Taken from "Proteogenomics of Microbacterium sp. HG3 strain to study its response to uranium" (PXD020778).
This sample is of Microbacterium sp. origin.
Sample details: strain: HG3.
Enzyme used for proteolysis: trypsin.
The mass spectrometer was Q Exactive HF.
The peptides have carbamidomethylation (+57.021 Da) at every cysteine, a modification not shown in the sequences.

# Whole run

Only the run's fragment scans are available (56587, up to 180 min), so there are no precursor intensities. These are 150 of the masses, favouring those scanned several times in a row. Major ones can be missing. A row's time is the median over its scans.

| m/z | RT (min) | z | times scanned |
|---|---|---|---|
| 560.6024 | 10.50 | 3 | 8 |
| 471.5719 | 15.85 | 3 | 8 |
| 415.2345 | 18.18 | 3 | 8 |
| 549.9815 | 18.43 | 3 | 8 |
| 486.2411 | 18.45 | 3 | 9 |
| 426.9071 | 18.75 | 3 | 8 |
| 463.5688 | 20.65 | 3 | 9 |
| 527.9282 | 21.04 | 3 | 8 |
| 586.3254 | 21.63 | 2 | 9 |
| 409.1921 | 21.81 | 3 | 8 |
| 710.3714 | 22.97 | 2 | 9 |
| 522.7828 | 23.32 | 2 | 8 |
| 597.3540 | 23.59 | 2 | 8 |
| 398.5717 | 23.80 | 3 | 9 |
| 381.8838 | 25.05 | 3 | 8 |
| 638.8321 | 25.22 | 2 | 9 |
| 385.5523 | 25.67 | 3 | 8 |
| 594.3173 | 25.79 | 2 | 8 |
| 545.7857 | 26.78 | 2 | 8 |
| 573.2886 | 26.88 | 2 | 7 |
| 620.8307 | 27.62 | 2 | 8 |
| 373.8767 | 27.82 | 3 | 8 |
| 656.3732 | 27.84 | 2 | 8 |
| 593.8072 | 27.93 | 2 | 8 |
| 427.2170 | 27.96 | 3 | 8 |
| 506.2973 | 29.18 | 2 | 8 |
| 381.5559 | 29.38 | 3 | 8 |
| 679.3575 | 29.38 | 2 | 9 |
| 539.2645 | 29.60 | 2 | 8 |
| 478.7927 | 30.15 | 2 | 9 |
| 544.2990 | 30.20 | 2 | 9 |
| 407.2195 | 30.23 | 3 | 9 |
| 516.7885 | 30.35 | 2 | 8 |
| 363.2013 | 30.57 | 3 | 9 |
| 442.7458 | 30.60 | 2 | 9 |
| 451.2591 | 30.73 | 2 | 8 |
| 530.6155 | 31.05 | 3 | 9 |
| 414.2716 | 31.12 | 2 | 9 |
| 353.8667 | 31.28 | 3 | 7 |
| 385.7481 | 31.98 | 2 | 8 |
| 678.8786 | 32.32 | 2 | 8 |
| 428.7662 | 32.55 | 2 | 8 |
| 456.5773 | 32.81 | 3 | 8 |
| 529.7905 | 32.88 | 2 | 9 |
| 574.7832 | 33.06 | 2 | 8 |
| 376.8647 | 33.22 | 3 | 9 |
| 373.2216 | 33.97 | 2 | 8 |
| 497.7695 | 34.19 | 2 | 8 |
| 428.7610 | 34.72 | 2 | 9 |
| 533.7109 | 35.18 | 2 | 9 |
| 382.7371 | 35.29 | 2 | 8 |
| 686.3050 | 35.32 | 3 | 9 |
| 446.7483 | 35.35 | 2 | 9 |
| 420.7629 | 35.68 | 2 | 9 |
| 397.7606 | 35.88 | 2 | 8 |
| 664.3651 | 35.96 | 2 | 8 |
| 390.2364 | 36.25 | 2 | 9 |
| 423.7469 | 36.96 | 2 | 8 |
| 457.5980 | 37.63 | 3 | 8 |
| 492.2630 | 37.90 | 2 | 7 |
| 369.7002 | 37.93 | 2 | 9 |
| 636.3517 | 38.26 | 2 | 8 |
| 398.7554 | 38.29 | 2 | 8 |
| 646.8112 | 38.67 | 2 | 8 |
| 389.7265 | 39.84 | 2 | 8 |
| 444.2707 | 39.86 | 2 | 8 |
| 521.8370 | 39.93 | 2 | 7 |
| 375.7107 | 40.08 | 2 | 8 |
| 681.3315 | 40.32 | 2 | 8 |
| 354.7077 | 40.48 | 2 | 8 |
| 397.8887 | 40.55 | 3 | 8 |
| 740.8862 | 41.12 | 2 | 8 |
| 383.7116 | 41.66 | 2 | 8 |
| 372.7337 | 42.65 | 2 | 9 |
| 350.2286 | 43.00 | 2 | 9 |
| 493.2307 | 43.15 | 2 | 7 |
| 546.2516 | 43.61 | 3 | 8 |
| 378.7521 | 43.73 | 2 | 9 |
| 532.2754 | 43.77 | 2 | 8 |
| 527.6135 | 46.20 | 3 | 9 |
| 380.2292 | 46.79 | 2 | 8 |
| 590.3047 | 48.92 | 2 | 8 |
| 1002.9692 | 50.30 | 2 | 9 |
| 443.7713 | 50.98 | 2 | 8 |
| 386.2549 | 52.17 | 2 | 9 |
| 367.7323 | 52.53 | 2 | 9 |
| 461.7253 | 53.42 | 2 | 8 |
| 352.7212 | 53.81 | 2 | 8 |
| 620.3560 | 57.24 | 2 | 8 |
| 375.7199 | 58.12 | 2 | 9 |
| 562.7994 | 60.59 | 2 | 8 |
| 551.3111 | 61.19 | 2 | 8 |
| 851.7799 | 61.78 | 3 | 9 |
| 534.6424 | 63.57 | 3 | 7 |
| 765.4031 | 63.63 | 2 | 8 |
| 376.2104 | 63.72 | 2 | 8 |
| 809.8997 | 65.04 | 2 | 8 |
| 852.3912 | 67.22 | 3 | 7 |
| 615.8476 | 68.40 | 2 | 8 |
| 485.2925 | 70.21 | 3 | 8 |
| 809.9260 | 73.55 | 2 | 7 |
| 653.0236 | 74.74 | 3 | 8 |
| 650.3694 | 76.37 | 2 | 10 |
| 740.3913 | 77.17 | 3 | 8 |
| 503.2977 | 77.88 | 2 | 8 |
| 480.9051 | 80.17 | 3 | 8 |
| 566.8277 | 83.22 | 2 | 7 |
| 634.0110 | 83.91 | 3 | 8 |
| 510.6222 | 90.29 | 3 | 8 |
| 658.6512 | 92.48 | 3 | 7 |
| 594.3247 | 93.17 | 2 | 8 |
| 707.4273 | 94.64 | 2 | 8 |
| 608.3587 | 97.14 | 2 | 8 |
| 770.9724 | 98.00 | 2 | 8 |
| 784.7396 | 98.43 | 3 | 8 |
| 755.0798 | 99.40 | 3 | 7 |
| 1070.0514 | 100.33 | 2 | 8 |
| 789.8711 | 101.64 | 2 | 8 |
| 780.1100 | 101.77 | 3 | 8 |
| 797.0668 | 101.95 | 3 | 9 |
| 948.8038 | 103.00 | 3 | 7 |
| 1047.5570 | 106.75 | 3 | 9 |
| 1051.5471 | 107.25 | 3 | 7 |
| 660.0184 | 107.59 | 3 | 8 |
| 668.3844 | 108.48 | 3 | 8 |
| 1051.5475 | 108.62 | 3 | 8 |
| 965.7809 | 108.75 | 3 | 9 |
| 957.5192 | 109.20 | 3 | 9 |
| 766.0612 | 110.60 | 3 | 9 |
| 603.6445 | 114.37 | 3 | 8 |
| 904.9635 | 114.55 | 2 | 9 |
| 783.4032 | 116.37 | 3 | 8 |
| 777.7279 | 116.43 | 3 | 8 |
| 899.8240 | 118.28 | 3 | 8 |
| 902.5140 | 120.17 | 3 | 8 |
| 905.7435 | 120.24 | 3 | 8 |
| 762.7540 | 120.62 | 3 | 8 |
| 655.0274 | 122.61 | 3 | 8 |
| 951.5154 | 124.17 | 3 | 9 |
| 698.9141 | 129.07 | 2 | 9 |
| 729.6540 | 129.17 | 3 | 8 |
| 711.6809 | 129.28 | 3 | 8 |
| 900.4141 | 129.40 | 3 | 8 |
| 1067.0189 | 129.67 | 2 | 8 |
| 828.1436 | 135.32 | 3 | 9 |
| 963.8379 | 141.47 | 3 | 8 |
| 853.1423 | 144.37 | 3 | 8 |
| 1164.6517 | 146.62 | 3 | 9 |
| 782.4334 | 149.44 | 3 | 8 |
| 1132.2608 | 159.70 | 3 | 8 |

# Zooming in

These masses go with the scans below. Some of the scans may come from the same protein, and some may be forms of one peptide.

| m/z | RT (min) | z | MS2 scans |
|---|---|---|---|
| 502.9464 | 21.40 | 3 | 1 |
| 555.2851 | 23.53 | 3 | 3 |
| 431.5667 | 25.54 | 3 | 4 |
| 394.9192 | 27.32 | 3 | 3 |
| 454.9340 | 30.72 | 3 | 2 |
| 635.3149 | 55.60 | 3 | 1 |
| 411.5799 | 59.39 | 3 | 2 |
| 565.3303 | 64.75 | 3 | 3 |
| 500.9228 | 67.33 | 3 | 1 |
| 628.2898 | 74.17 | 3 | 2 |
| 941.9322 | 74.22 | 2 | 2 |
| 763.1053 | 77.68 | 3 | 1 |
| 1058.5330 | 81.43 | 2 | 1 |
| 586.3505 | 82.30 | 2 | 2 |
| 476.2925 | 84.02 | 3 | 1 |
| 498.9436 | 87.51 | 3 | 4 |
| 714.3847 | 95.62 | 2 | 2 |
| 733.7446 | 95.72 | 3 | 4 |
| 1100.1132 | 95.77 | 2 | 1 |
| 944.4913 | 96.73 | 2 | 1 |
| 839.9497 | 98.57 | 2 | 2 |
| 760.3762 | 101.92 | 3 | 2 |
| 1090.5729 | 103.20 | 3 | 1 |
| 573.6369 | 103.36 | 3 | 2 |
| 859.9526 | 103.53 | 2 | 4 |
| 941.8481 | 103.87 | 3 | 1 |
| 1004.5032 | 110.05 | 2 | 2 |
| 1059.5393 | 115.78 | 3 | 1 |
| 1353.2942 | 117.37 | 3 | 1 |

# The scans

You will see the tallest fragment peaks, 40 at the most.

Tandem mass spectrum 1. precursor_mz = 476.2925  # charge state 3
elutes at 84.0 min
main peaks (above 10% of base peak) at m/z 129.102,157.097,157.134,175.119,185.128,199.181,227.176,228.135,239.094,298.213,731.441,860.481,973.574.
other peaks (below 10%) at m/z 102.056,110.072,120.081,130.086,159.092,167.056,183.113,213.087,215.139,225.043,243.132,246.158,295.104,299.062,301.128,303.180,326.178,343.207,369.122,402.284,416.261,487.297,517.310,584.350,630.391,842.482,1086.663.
Peak labels: 175.119 [y1 +R] | 402.284 [y3 +KV] | 517.310 [y4 +D] | 630.391 [y5 +I] | 731.441 [y6 +T] | 860.481 [y7 +E] | 973.574 [y8 +I] | 1086.663 [y9 +L] | 157.097 [b2 +GV] | 228.135 [b3 +A] | 842.482 [y7-H2O] | 129.102 [a2] | 157.134 [internal AL-CO] | 185.128 [internal AL] | 199.181 [internal LL-CO] | 215.139 [internal TI] | 227.176 [internal LL] | 243.132 [internal IE] | 298.213 [internal ALL] | 102.056 [immonium E]
Rank 1: GVALLIETIDKVR
Confidence: very high, 99%
Runners-up: none found

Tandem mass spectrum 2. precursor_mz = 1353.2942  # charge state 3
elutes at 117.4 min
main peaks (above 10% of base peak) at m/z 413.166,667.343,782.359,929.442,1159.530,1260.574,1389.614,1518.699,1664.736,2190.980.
Peak labels: 667.343 [y5] | 782.359 [y6 +D] | 929.442 [y7 +F] | 1159.530 [y9 +TE] | 1260.574 [y10 +T] | 1389.614 [y11 +E] | 1664.736 [y13 +FQ] | 413.166 [internal PDAE]
Rank 1: LEKGEATDETGTSITFWPDAEIFQETTEFDYDTLR selected as M+2
Confidence: low, 60%
Runners-up: other - low, 40%

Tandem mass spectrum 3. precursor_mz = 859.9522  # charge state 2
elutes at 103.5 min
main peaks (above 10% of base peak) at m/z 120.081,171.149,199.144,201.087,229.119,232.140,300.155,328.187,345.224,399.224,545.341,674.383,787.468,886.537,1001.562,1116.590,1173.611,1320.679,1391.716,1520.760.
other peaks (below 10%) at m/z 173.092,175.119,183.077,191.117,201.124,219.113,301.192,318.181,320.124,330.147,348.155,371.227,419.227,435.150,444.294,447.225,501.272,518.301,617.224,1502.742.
Peak labels: 175.119 [y1 +R] | 232.140 [y2 +G] | 345.224 [y3 +I] | 444.294 [y4 +V] | 545.341 [y5 +T] | 674.383 [y6 +E] | 787.468 [y7 +L] | 886.537 [y8 +V] | 1001.562 [y9 +D] | 1116.590 [y10 +D] | 1173.611 [y11 +G] | 1320.679 [y12 +F] | 1391.716 [y13 +A] | 1520.760 [y14 +E] | 199.144 [b2 +VV] | 328.187 [b3 +E] | 399.224 [b4 +A] | 1502.742 [y14-H2O] | 171.149 [a2] | 371.227 [a4] | 173.092 [internal EA-CO] | 183.077 [internal EA-H2O] | 191.117 [internal AF-CO] | 201.087 [internal EA] | 201.124 [internal TV] | 219.113 [internal AF] | 229.119 [internal VE] | 300.155 [internal VEA] | 320.124 [internal FGD] | 330.147 [internal EAF-H2O] | 348.155 [internal EAF] | 435.150 [internal FGDD] | 447.225 [internal VEAF] | 120.081 [immonium F]
Rank 1: VVEAFGDDVLETVIGR
Confidence: very high, 99%
Runners-up: none found

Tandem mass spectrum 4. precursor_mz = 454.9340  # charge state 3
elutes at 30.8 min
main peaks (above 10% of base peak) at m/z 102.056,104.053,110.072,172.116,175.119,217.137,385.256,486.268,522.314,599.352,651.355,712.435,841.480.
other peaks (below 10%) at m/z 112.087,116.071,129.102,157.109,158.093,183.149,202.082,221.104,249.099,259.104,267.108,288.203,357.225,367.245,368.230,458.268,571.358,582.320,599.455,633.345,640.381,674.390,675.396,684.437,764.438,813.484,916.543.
Peak labels: 175.119 [y1 +R] | 288.203 [y2 +L] | 385.256 [y3 +P] | 522.314 [y4 +H] | 651.355 [y5 +E] | 764.438 [y6 +I] | 357.225 [b3 +RVT] | 486.268 [b4 +E] | 599.352 [b5 +L] | 712.435 [b6 +I] | 841.480 [b7 +E] | 157.109 [y1-H2O] | 158.093 [y1-NH3] | 367.245 [y3-H2O] | 368.230 [y3-NH3] | 633.345 [y5-H2O] | 582.320 [b5-NH3] | 571.358 [a5] | 684.437 [a6] | 813.484 [a7] | 249.099 [internal EH-H2O] | 267.108 [internal EH] | 102.056 [immonium E] | 110.072 [immonium H] | 112.087 [immonium R-NH3]
Rank 1: RVTELIEHPLR
Confidence: very high, 99%
Runners-up: none found

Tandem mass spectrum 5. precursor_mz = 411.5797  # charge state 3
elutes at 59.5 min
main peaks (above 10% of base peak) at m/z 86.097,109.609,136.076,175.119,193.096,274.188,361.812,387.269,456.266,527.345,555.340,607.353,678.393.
Peak labels: 175.119 [y1 +R] | 274.188 [y2 +V] | 387.269 [y3 +I] | 607.353 [y5 +GY] | 678.393 [y6 +A] | 456.266 [b3 +RIW] | 555.340 [b4 +V] | 527.345 [a4] | 86.097 [immonium L/I] | 136.076 [immonium Y]
Rank 1: RIWVAGYIVR
Confidence: very high, 99%
Runners-up: none found

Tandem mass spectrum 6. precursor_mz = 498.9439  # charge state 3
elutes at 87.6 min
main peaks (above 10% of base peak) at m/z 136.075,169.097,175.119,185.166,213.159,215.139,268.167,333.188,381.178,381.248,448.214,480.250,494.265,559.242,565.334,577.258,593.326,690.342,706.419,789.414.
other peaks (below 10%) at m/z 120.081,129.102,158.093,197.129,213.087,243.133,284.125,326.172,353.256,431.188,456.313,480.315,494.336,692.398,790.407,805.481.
Peak labels: 175.119 [y1 +R] | 333.188 [y3 +GT] | 448.214 [y4 +D] | 577.258 [y5 +E] | 690.342 [y6 +L] | 789.414 [y7 +V] | 326.172 [b3 +LPD] | 494.265 [b5 +PA] | 593.326 [b6 +V] | 706.419 [b7 +L] | 805.481 [b8 +V] | 158.093 [y1-NH3] | 431.188 [y4-NH3] | 559.242 [y5-H2O] | 565.334 [a6] | 169.097 [internal PA] | 185.166 [internal VL-CO] | 213.087 [internal PD] | 213.159 [internal VL] | 215.139 [internal LE-CO] | 243.133 [internal LE] | 268.167 [internal PAV] | 284.125 [internal DPA] | 381.178 [internal PDPA] | 381.248 [internal PAVL] | 480.315 [internal PAVLV]
Rank 1: LPDPAVLVLEDGTR
Confidence: very high, 99%
Runners-up: none found

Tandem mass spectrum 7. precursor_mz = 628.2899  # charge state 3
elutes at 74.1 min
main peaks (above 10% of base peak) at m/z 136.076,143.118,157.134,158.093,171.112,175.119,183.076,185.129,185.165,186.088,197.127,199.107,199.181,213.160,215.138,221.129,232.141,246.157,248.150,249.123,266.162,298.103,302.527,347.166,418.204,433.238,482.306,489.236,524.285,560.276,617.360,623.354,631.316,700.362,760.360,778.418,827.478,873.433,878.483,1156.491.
Peak labels: 175.119 [y1 +R] | 232.141 [y2 +G] | 347.166 [y3 +D] | 418.204 [y4 +A] | 489.236 [y5 +A] | 560.276 [y6 +A] | 631.316 [y7 +A] | 760.360 [y8 +E] | 873.433 [y9 +L] | 249.123 [b2 +TF] | 158.093 [y1-NH3] | 221.129 [a2] | 186.088 [internal GQ]
Rank 1: TFEDQFGGQLEAAAADGR
Confidence: very high, 99%
Runners-up: none found

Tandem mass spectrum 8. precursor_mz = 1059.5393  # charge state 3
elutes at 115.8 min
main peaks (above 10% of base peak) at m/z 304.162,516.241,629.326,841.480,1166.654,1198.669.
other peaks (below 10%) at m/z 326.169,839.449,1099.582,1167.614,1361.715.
Peak labels: 304.162 [y2 +ER] | 516.241 [y4 +PD] | 629.326 [y5 +I] | 841.480 [y7 +LV] | 1166.654 [y10 +PID] | 839.449 [b8] | 1099.582 [b10 +FL] | 1198.669 [b11 +V] | 1361.715 [b12 +Y] | 326.169 [internal PID]
Rank 1: GRPVTDVNFLVYFNSGDEPIDLVIPDER
Confidence: high, 90%
Runners-up: none found

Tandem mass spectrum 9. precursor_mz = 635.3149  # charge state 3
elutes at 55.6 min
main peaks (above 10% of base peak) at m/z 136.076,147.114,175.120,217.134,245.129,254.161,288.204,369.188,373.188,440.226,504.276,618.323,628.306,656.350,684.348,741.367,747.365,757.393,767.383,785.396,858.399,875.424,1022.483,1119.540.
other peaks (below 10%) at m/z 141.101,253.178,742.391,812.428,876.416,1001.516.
Peak labels: 175.120 [y1 +R] | 288.204 [y2 +L] | 504.276 [y4 +SE] | 618.323 [y5 +N] | 747.365 [y6 +E] | 875.424 [y7 +Q] | 1022.483 [y8 +F] | 1119.540 [y9 +P] | 254.161 [b2 +RP] | 369.188 [b3 +D] | 440.226 [b4 +A] | 684.348 [b6 +PF] | 785.396 [b7 +T] | 858.399 [y7-NH3] | 767.383 [b7-H2O] | 656.350 [a6] | 217.134 [internal PF-CO] | 245.129 [internal PF] | 373.188 [internal PFQ]
Rank 1: RPDAPFTPFQENSELR
Confidence: very high, 99%
Runners-up: none found

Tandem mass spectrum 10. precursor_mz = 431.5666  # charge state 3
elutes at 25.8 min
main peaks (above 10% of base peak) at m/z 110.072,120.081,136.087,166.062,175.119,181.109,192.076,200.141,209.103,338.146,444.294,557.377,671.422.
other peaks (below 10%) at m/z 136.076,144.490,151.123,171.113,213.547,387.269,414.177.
Peak labels: 175.119 [y1 +R] | 387.269 [y3 +LV] | 444.294 [y4 +G] | 557.377 [y5 +I] | 671.422 [y6 +N] | 209.103 [b2 +AH] | 338.146 [b3 +E] | 181.109 [a2] | 171.113 [internal IG] | 414.177 [internal HEF] | 110.072 [immonium H] | 120.081 [immonium F]
Rank 1: AHEFHNIGLVR
Confidence: very high, 99%
Runners-up: none found

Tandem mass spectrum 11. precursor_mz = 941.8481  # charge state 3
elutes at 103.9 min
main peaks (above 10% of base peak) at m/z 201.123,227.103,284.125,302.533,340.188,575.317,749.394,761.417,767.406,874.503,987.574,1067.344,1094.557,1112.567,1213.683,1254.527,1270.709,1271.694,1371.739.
Peak labels: 575.317 [y5] | 761.417 [y7 +SV] | 874.503 [y8 +L] | 987.574 [y9 +L] | 1213.683 [y11 +PE] | 1270.709 [y12 +G] | 1371.739 [y13 +T] | 201.123 [b2 +SL] | 767.406 [b8] | 1112.567 [b11 +PFT] | 749.394 [b8-H2O] | 1094.557 [b11-H2O] | 227.103 [internal PE] | 284.125 [internal GPE] | 340.188 [internal PEL]
Rank 1: SLVHASTAPFTINLTGPELLSVESIAR
Confidence: high, 90%
Runners-up: none found

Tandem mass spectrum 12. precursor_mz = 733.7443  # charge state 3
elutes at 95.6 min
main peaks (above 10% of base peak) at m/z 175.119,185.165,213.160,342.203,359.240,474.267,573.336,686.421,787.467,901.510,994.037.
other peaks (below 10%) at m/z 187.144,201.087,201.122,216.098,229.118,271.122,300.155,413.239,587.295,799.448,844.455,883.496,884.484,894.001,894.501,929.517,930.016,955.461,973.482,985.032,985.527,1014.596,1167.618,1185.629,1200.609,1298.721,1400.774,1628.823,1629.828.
Peak labels: 175.119 [y1 +R] | 359.240 [y3 +AL] | 474.267 [y4 +D] | 573.336 [y5 +V] | 686.421 [y6 +I] | 787.467 [y7 +T] | 901.510 [y8 +N] | 1014.596 [y9 +L] | 1400.774 [y13] | 844.455 [y15++ +MR] | 894.001 [y16++ +V] | 929.517 [y17++ +A] | 994.037 [y18++ +E] | 213.160 [b2 +LV] | 342.203 [b3 +E] | 413.239 [b4 +A] | 799.448 [b7 +VMR] | 1185.629 [b11] | 1298.721 [b12 +L] | 883.496 [y8-H2O] | 884.484 [y8-NH3] | 985.032 [y18-H2O++] | 985.527 [y18-NH3++] | 1167.618 [b11-H2O] | 185.165 [a2] | 201.087 [internal EA] | 201.122 [internal VE-CO] | 216.098 [internal NT] | 229.118 [internal VE] | 300.155 [internal VEA] | 894.501 [y16++ M+1] | 930.016 [y17++ M+1]
Rank 1: LVEAVMRPSTTLNTIVDALR
Confidence: very high, 99%
Runners-up: none found

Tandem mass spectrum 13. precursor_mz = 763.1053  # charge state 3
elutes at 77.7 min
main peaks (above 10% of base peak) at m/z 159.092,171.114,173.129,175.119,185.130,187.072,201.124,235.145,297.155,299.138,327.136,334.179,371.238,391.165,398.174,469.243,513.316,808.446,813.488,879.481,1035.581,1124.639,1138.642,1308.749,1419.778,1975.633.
Peak labels: 175.119 [y1 +R] | 513.316 [y5] | 808.446 [y8 +ASH] | 879.481 [y9 +A] | 201.124 [b2 +SL] | 813.488 [b7] | 1138.642 [b10 +PLD] | 1308.749 [b12 +VA] | 173.129 [a2] | 171.114 [internal VA] | 185.130 [internal LA]
Rank 1: SLTLIREPLDVAVAASHPLAGR selected as M+1
Confidence: high, 90%
Runners-up: none found

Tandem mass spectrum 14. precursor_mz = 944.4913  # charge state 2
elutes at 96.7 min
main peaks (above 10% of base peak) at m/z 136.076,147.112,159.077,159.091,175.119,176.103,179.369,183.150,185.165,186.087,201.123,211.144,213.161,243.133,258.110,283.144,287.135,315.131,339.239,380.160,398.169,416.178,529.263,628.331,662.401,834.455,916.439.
Peak labels: nothing assigned
Rank 1: no confident match

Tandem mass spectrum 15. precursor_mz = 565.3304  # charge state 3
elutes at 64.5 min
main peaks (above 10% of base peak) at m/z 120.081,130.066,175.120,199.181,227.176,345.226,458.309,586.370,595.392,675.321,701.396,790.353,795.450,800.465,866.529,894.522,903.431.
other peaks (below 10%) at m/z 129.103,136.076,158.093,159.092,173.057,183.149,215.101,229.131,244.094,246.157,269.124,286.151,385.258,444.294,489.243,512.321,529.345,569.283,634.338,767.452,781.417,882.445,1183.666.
Peak labels: 175.120 [y1 +R] | 246.157 [y2 +A] | 345.226 [y3 +V] | 458.309 [y4 +I] | 529.345 [y5 +A] | 586.370 [y6 +G] | 701.396 [y7 +D] | 800.465 [y8 +V] | 227.176 [b2 +II] | 512.321 [b4 +ER] | 795.450 [b6 +PW] | 894.522 [b7 +V] | 158.093 [y1-NH3] | 229.131 [y2-NH3] | 199.181 [a2] | 866.529 [a7] | 173.057 [internal DG] | 215.101 [internal VD] | 244.094 [internal DGA] | 286.151 [internal ER] | 569.283 [internal ERPW] | 159.092 [immonium W]
Rank 1: IIERPWVVDGAIVAR
Confidence: very high, 99%
Runners-up: none found
Apparently also in the isolation window: LIIDWQGER, charge 2, m/z 565.30; its peaks: 489.243 [y4] | 675.321 [y5] | 790.353 [y6] | 903.431 [y7]

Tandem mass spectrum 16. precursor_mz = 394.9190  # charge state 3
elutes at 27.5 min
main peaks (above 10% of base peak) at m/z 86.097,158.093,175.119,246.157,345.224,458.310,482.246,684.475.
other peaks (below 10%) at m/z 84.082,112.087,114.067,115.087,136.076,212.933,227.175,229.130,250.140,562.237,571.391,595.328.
Peak labels: 175.119 [y1 +R] | 246.157 [y2 +A] | 345.224 [y3 +V] | 458.310 [y4 +L] | 571.391 [y5 +I] | 684.475 [y6 +L] | 250.140 [b4++] | 158.093 [y1-NH3] | 229.130 [y2-NH3] | 482.246 [b4-NH3] | 595.328 [b5-NH3] | 227.175 [internal LI] | 86.097 [immonium L/I] | 112.087 [immonium R-NH3]
Rank 1: RRADLILVAR
Confidence: very high, 99%
Runners-up: none found

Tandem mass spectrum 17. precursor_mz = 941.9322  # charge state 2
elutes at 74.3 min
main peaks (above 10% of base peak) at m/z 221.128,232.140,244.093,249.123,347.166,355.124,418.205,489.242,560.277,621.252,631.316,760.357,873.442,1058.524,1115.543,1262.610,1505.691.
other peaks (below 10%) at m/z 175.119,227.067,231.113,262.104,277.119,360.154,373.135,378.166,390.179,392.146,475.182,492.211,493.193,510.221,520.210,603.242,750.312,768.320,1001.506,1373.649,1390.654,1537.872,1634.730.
Same neutral mass as scan 7, at another charge and at about the same time. Recurring here: scan 7's y2, y3, y4, y5, y6, y7, y8 and y9.
Peak labels: 175.119 [y1 +R] | 232.140 [y2 +G] | 347.166 [y3 +D] | 418.205 [y4 +A] | 489.242 [y5 +A] | 560.277 [y6 +A] | 631.316 [y7 +A] | 760.357 [y8 +E] | 873.442 [y9 +L] | 1001.506 [y10 +Q] | 1058.524 [y11 +G] | 1115.543 [y12 +G] | 1262.610 [y13 +F] | 1505.691 [y15 +DQ] | 1634.730 [y16 +E] | 249.123 [b2 +TF] | 378.166 [b3 +E] | 493.193 [b4 +D] | 621.252 [b5 +Q] | 768.320 [b6 +F] | 1373.649 [y14-NH3] | 231.113 [b2-H2O] | 360.154 [b3-H2O] | 475.182 [b4-H2O] | 603.242 [b5-H2O] | 750.312 [b6-H2O] | 221.128 [a2] | 244.093 [internal DQ] | 277.119 [internal FE] | 355.124 [internal EDQ-H2O] | 373.135 [internal EDQ] | 390.179 [internal QFGG] | 392.146 [internal FED]
Rank 1: TFEDQFGGQLEAAAADGR
Confidence: very high, 99%
Runners-up: none found

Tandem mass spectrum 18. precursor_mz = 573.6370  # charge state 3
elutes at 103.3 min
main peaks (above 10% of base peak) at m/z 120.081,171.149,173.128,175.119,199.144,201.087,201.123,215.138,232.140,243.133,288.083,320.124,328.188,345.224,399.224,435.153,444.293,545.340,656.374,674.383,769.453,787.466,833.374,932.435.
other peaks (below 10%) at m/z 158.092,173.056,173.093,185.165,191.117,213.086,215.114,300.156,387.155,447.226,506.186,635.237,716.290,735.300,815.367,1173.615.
The same neutral mass as scan 3, at another charge and at about the same time. The peaks in common include scan 3's y1, y2, y3, y4, y5, y6, y7 and y11.
Peak labels: 175.119 [y1 +R] | 232.140 [y2 +G] | 345.224 [y3 +I] | 444.293 [y4 +V] | 545.340 [y5 +T] | 674.383 [y6 +E] | 787.466 [y7 +L] | 1173.615 [y11] | 199.144 [b2 +VV] | 328.188 [b3 +E] | 399.224 [b4 +A] | 833.374 [b8] | 932.435 [b9 +V] | 158.092 [y1-NH3] | 215.114 [y2-NH3] | 656.374 [y6-H2O] | 769.453 [y7-H2O] | 171.149 [a2] | 173.056 [internal GD] | 173.093 [internal EA-CO] | 173.128 [internal TV-CO] | 201.087 [internal EA] | 201.123 [internal TV] | 215.138 [internal LE-CO] | 243.133 [internal LE] | 288.083 [internal GDD] | 300.156 [internal VEA] | 320.124 [internal FGD] | 435.153 [internal FGDD] | 447.226 [internal VEAF] | 120.081 [immonium F]
Rank 1: VVEAFGDDVLETVIGR
Confidence: very high, 99%
Runners-up: none found

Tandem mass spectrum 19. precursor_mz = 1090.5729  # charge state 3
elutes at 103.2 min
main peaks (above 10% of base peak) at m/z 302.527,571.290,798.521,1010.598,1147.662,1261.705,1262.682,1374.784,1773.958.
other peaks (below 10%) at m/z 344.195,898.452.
Peak labels: 798.521 [y8] | 1010.598 [y10 +PD] | 1147.662 [y11 +H] | 1261.705 [y12 +N] | 1374.784 [y13 +I]
Rank 1: GSTFTLNNYGGLGVDGSAAIINHPDVAILGIGR
Confidence: low, 60%
Runners-up: other - low, 40%

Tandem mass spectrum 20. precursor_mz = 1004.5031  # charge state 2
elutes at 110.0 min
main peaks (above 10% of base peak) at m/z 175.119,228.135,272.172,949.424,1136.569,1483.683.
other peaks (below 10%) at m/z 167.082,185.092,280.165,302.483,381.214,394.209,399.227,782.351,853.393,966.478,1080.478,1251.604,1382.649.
Peak labels: 175.119 [y1 +R] | 272.172 [y2 +P] | 782.351 [y6] | 853.393 [y7 +A] | 966.478 [y8 +L] | 1136.569 [y10 +GL] | 1251.604 [y11 +D] | 1382.649 [y12 +M] | 1483.683 [y13 +T] | 228.135 [b2 +LN] | 394.209 [b4-H2O] | 167.082 [internal PS-H2O] | 185.092 [internal PS] | 399.227 [internal PSIT]
Rank 1: LNPSITMDGLLATMYDPR
Confidence: very high, 99%
Runners-up: none found

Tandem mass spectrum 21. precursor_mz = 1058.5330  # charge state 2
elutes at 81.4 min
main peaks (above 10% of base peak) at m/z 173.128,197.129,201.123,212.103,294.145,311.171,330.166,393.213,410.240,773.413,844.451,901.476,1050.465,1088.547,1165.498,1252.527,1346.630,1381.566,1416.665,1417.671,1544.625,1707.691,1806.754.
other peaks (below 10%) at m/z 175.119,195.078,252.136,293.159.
Peak labels: 175.119 [y1 +R] | 773.413 [y7] | 844.451 [y8 +A] | 901.476 [y9 +G] | 1416.665 [y13] | 201.123 [b2 +TV] | 330.166 [b3 +E] | 173.128 [a2]
Rank 1: TVEVATVAEEWGAPEASTIR
Confidence: high, 90%
Runners-up: none found
Apparently also in the isolation window: NPVVYYESDWGSEEWTR, charge 2, m/z 1058.97; its peaks: 212.103 [b2] | 311.171 [b3] | 410.240 [b4] | 1050.465 [y8] | 1252.527 [y10] | 1381.566 [y11] | 1544.625 [y12] | 1707.691 [y13] | 1806.754 [y14]

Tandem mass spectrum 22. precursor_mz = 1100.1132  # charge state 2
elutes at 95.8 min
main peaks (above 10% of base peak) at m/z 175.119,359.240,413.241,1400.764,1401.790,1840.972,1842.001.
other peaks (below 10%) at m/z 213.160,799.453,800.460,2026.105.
The same neutral mass as scan 12, at another charge and at about the same time. The peaks in common include scan 12's b2, b4, b7, y1, y3 and y13.
Peak labels: 175.119 [y1 +R] | 359.240 [y3 +AL] | 1400.764 [y13] | 213.160 [b2 +LV] | 413.241 [b4 +EA] | 799.453 [b7 +VMR] | 1840.972 [b17]
Rank 1: LVEAVMRPSTTLNTIVDALR
Confidence: high, 90%
Runners-up: none found

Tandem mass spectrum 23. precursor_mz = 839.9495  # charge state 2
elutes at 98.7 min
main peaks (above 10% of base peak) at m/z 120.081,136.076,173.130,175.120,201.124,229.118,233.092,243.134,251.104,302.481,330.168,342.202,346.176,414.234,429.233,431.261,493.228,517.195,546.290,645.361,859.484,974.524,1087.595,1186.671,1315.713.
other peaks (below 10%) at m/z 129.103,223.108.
Peak labels: 431.261 [y4] | 546.290 [y5 +D] | 645.361 [y6 +V] | 859.484 [y8 +TL] | 974.524 [y9 +D] | 1087.595 [y10 +L] | 1186.671 [y11 +V] | 1315.713 [y12 +E] | 251.104 [b2 +YS] | 493.228 [b4 +LE] | 129.103 [y1-H2O] | 414.234 [y4-NH3] | 233.092 [b2-H2O] | 346.176 [b3-H2O] | 223.108 [a2] | 173.130 [internal SL-CO] | 201.124 [internal SL] | 229.118 [internal EV] | 243.134 [internal LE] | 330.168 [internal SLE] | 342.202 [internal LEV] | 429.233 [internal SLEV] | 136.076 [immonium Y]
Rank 1: YSLEVLDTLVDQGVK
Confidence: very high, 99%
Runners-up: none found

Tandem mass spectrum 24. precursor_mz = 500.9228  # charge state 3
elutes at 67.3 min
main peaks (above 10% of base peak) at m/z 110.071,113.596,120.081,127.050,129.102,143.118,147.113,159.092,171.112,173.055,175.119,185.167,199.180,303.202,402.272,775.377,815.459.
Peak labels: 147.113 [y1 +K] | 303.202 [y3 +GV] | 402.272 [y4 +V] | 815.459 [y8] | 173.055 [b2 +GD] | 129.102 [y1-H2O]
Rank 1: GDGDEVLANDLVGVK
Confidence: high, 90%
Runners-up: none found

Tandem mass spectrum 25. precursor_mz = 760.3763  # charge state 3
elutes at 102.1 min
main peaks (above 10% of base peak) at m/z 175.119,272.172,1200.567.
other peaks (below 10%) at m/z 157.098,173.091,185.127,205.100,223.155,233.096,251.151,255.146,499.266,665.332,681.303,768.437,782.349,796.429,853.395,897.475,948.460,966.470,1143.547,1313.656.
Compared with scan 20, this peptide measures about 271.12 Da heavier. Shared peaks include scan 20's y1, y2, y6, y7 and y8.
Peak labels: 175.119 [y1 +R] | 272.172 [y2 +P] | 681.303 [y5 +MYD] | 782.349 [y6 +T] | 853.395 [y7 +A] | 966.470 [y8 +L] | 499.266 [b4] | 796.429 [b7 +PSI] | 897.475 [b8 +T] | 1143.547 [b10 +MD] | 1200.567 [b11 +G] | 1313.656 [b12 +L] | 255.146 [y2-NH3] | 948.460 [y8-H2O] | 665.332 [b6-H2O] | 768.437 [a7] | 173.091 [internal AT] | 185.127 [internal LA] | 205.100 [internal TM-CO] | 233.096 [internal TM]
Rank 1: DRLNPSITMDGLLATMYDPR
Confidence: very high, 99%
Runners-up: none found

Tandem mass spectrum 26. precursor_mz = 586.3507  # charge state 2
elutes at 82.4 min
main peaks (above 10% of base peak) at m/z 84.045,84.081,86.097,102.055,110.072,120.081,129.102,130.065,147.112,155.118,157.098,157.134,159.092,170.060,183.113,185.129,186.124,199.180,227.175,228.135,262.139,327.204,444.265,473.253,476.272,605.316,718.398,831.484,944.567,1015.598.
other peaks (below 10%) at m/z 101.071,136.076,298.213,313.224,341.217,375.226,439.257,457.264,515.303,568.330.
Against scan 1, the neutral mass is about 255.17 Da lighter. Shared peaks include scan 1's b2 and b3. Shifted by that mass: scan 1's y3 to 147.112 (y1 here), y4 to 262.139 (y2 here), y5 to 375.226 (y3 here), y6 to 476.272 (y4 here), y7 to 605.316 (y5 here).
Peak labels: 147.112 [y1 +K] | 262.139 [y2 +D] | 375.226 [y3 +I] | 476.272 [y4 +T] | 605.316 [y5 +E] | 718.398 [y6 +I] | 831.484 [y7 +L] | 944.567 [y8 +L] | 1015.598 [y9 +A] | 157.098 [b2 +GV] | 228.135 [b3 +A] | 341.217 [b4 +L] | 129.102 [a2] | 313.224 [a4] | 157.134 [internal AL-CO] | 185.129 [internal AL] | 199.180 [internal LL-CO] | 227.175 [internal LL] | 298.213 [internal ALL] | 457.264 [internal LIET] | 84.045 [immonium E-H2O] | 84.081 [immonium K-NH3] | 86.097 [immonium L/I] | 102.055 [immonium E]
Rank 1: GVALLIETIDK
Confidence: very high, 99%
Runners-up: none found

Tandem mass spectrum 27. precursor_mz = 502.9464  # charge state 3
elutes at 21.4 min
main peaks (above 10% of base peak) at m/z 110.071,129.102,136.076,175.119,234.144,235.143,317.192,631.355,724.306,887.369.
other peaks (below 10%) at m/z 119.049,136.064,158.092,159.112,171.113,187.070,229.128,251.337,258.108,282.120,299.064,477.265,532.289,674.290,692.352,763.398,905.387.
Peak labels: 234.144 [y2 +SK] | 477.265 [y4 +KD] | 692.352 [y6 +SQ] | 763.398 [y7 +A] | 532.289 [b4] | 631.355 [b5 +V] | 129.102 [y1-H2O]
Rank 1: FRDLVIASQKDSK
Confidence: high, 95%
Runners-up: none found

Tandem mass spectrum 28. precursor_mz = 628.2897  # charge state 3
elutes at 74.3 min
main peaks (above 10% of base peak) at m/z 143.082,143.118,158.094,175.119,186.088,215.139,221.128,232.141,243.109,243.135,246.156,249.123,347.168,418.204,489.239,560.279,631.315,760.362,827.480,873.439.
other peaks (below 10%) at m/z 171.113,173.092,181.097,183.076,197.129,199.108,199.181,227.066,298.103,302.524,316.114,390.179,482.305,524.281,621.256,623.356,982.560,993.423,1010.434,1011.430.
Same precursor as scan 7 and at about the same time. The peaks in common include scan 7's y2, y3, y4, y5, y6, y7, y8 and y9.
Peak labels: 175.119 [y1 +R] | 232.141 [y2 +G] | 347.168 [y3 +D] | 418.204 [y4 +A] | 489.239 [y5 +A] | 560.279 [y6 +A] | 631.315 [y7 +A] | 760.362 [y8 +E] | 873.439 [y9 +L] | 249.123 [b2 +TF] | 621.256 [b5 +EDQ] | 158.094 [y1-NH3] | 221.128 [a2] | 143.082 [internal AA] | 186.088 [internal GQ] | 215.139 [internal LE-CO] | 243.109 [internal GGQ] | 243.135 [internal LE] | 390.179 [internal QFGG]
Rank 1: TFEDQFGGQLEAAAADGR
Confidence: very high, 99%
Runners-up: none found

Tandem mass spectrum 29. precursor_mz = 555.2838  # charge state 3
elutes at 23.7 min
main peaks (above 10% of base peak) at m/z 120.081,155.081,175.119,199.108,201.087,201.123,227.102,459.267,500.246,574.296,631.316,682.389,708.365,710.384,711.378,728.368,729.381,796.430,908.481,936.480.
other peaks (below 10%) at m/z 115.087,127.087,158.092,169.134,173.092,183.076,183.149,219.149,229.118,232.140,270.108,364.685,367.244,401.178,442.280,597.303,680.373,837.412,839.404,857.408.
Peak labels: 175.119 [y1 +R] | 459.267 [y4 +GQV] | 574.296 [y5 +D] | 631.316 [y6 +G] | 728.368 [y7 +P] | 364.685 [y7++] | 857.408 [y8 +E] | 229.118 [b2 +VE] | 500.246 [b4 +DR] | 597.303 [b5 +P] | 710.384 [b6 +L] | 936.480 [b8 +PE] | 158.092 [y1-NH3] | 839.404 [y8-H2O] | 201.123 [a2] | 682.389 [a6] | 908.481 [a8] | 127.087 [internal PG-CO] | 155.081 [internal PG] | 199.108 [internal PE-CO] | 227.102 [internal PE] | 270.108 [internal PGD] | 367.244 [internal RPL] | 401.178 [internal EDR]
Rank 1: VEDRPLPEPGDGQVR
Confidence: very high, 99%
Runners-up: none found

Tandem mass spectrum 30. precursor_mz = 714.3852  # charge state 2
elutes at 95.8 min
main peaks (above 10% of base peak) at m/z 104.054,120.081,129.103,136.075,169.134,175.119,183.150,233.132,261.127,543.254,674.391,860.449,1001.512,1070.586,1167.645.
Peak labels: 175.119 [y1 +R] | 674.391 [y6] | 860.449 [y8 +AD] | 1070.586 [y10 +PL] | 1167.645 [y11 +P] | 261.127 [b2 +M(+15.99)I] | 233.132 [a2] | 104.054 [immonium M]
Rank 1: M(+15.99)IPPLADLLDSAR
Confidence: high, 90%
Runners-up: none found

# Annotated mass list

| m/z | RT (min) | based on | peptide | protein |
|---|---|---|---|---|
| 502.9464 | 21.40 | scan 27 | FRDLVIASQKDSK | carA |
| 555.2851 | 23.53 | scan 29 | VEDRPLPEPGDGQVR | - |
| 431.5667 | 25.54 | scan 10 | AHEFHNIGLVR | - |
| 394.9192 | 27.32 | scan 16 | RRADLILVAR | - |
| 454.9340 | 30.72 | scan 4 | RVTELIEHPLR | Dihydrolipoamide acetyltransferase component of pyruvate dehydrogenase complex (A0AAD3ZYM6) |
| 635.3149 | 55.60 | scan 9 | RPDAPFTPFQENSELR | - |
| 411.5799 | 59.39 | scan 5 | RIWVAGYIVR | carA |
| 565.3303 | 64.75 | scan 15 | IIERPWVVDGAIVAR | Dihydrolipoamide acetyltransferase component of pyruvate dehydrogenase complex (A0AAD3ZYM6) |
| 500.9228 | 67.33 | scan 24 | GDGDEVLANDLVGVK | - |
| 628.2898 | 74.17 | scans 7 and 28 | TFEDQFGGQLEAAAADGR | - |
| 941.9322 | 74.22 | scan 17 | TFEDQFGGQLEAAAADGR | - |
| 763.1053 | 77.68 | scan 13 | SLTLIREPLDVAVAASHPLAGR selected as M+1 | - |
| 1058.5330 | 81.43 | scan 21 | TVEVATVAEEWGAPEASTIR | - |
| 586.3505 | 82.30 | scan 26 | GVALLIETIDK | Chromosome partitioning ATPase (A0A4Y4B9E9) |
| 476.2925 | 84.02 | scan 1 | GVALLIETIDKVR | Chromosome partitioning ATPase (A0A4Y4B9E9) |
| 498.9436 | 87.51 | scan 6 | LPDPAVLVLEDGTR | carA |
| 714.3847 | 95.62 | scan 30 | M(+15.99)IPPLADLLDSAR | - |
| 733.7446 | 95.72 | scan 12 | LVEAVMRPSTTLNTIVDALR | - |
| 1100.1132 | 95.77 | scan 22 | LVEAVMRPSTTLNTIVDALR | - |
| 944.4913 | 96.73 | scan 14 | not assigned | - |
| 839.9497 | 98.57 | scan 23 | YSLEVLDTLVDQGVK | - |
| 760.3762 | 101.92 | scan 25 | DRLNPSITMDGLLATMYDPR | Chromosome partitioning ATPase (A0A4Y4B9E9) |
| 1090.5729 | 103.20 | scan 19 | GSTFTLNNYGGLGVDGSAAIINHPDVAILGIGR (uncertain) | Dihydrolipoamide acetyltransferase component of pyruvate dehydrogenase complex (A0AAD3ZYM6), if the peptide is right |
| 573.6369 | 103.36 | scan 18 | VVEAFGDDVLETVIGR | Chromosome partitioning ATPase (A0A4Y4B9E9) |
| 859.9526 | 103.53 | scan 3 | VVEAFGDDVLETVIGR | Chromosome partitioning ATPase (A0A4Y4B9E9) |
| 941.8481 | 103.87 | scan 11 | SLVHASTAPFTINLTGPELLSVESIAR | - |
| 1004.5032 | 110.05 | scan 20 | LNPSITMDGLLATMYDPR | Chromosome partitioning ATPase (A0A4Y4B9E9) |
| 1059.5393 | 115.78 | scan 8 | GRPVTDVNFLVYFNSGDEPIDLVIPDER | - |
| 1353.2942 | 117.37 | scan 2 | LEKGEATDETGTSITFWPDAEIFQETTEFDYDTLR selected as M+2 (uncertain) | - |

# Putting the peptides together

- Scans 1, 3, 18, 20, 25 and 26: 5 peptides of Chromosome partitioning ATPase (MLI01_30810, A0A4Y4B9E9, Microbacterium maritypicum). These scans cover residues 197-229 and 240-255 of its 296 residues.
- Scans 4 and 15: 2 peptides of Dihydrolipoamide acetyltransferase component of pyruvate dehydrogenase complex (F6W70_14760, A0AAD3ZYM6, Microbacterium maritypicum). These scans cover residues 419-433 and 458-468 of its 473 residues. Scan 19 may belong here too.
- Scans 5, 6 and 27: 3 peptides of Carbamoyl phosphate synthase small chain (carA, A0A4Y4B5E5, Microbacterium maritypicum). These scans cover residues 15-28, 88-97 and 380-392 of its 392 residues.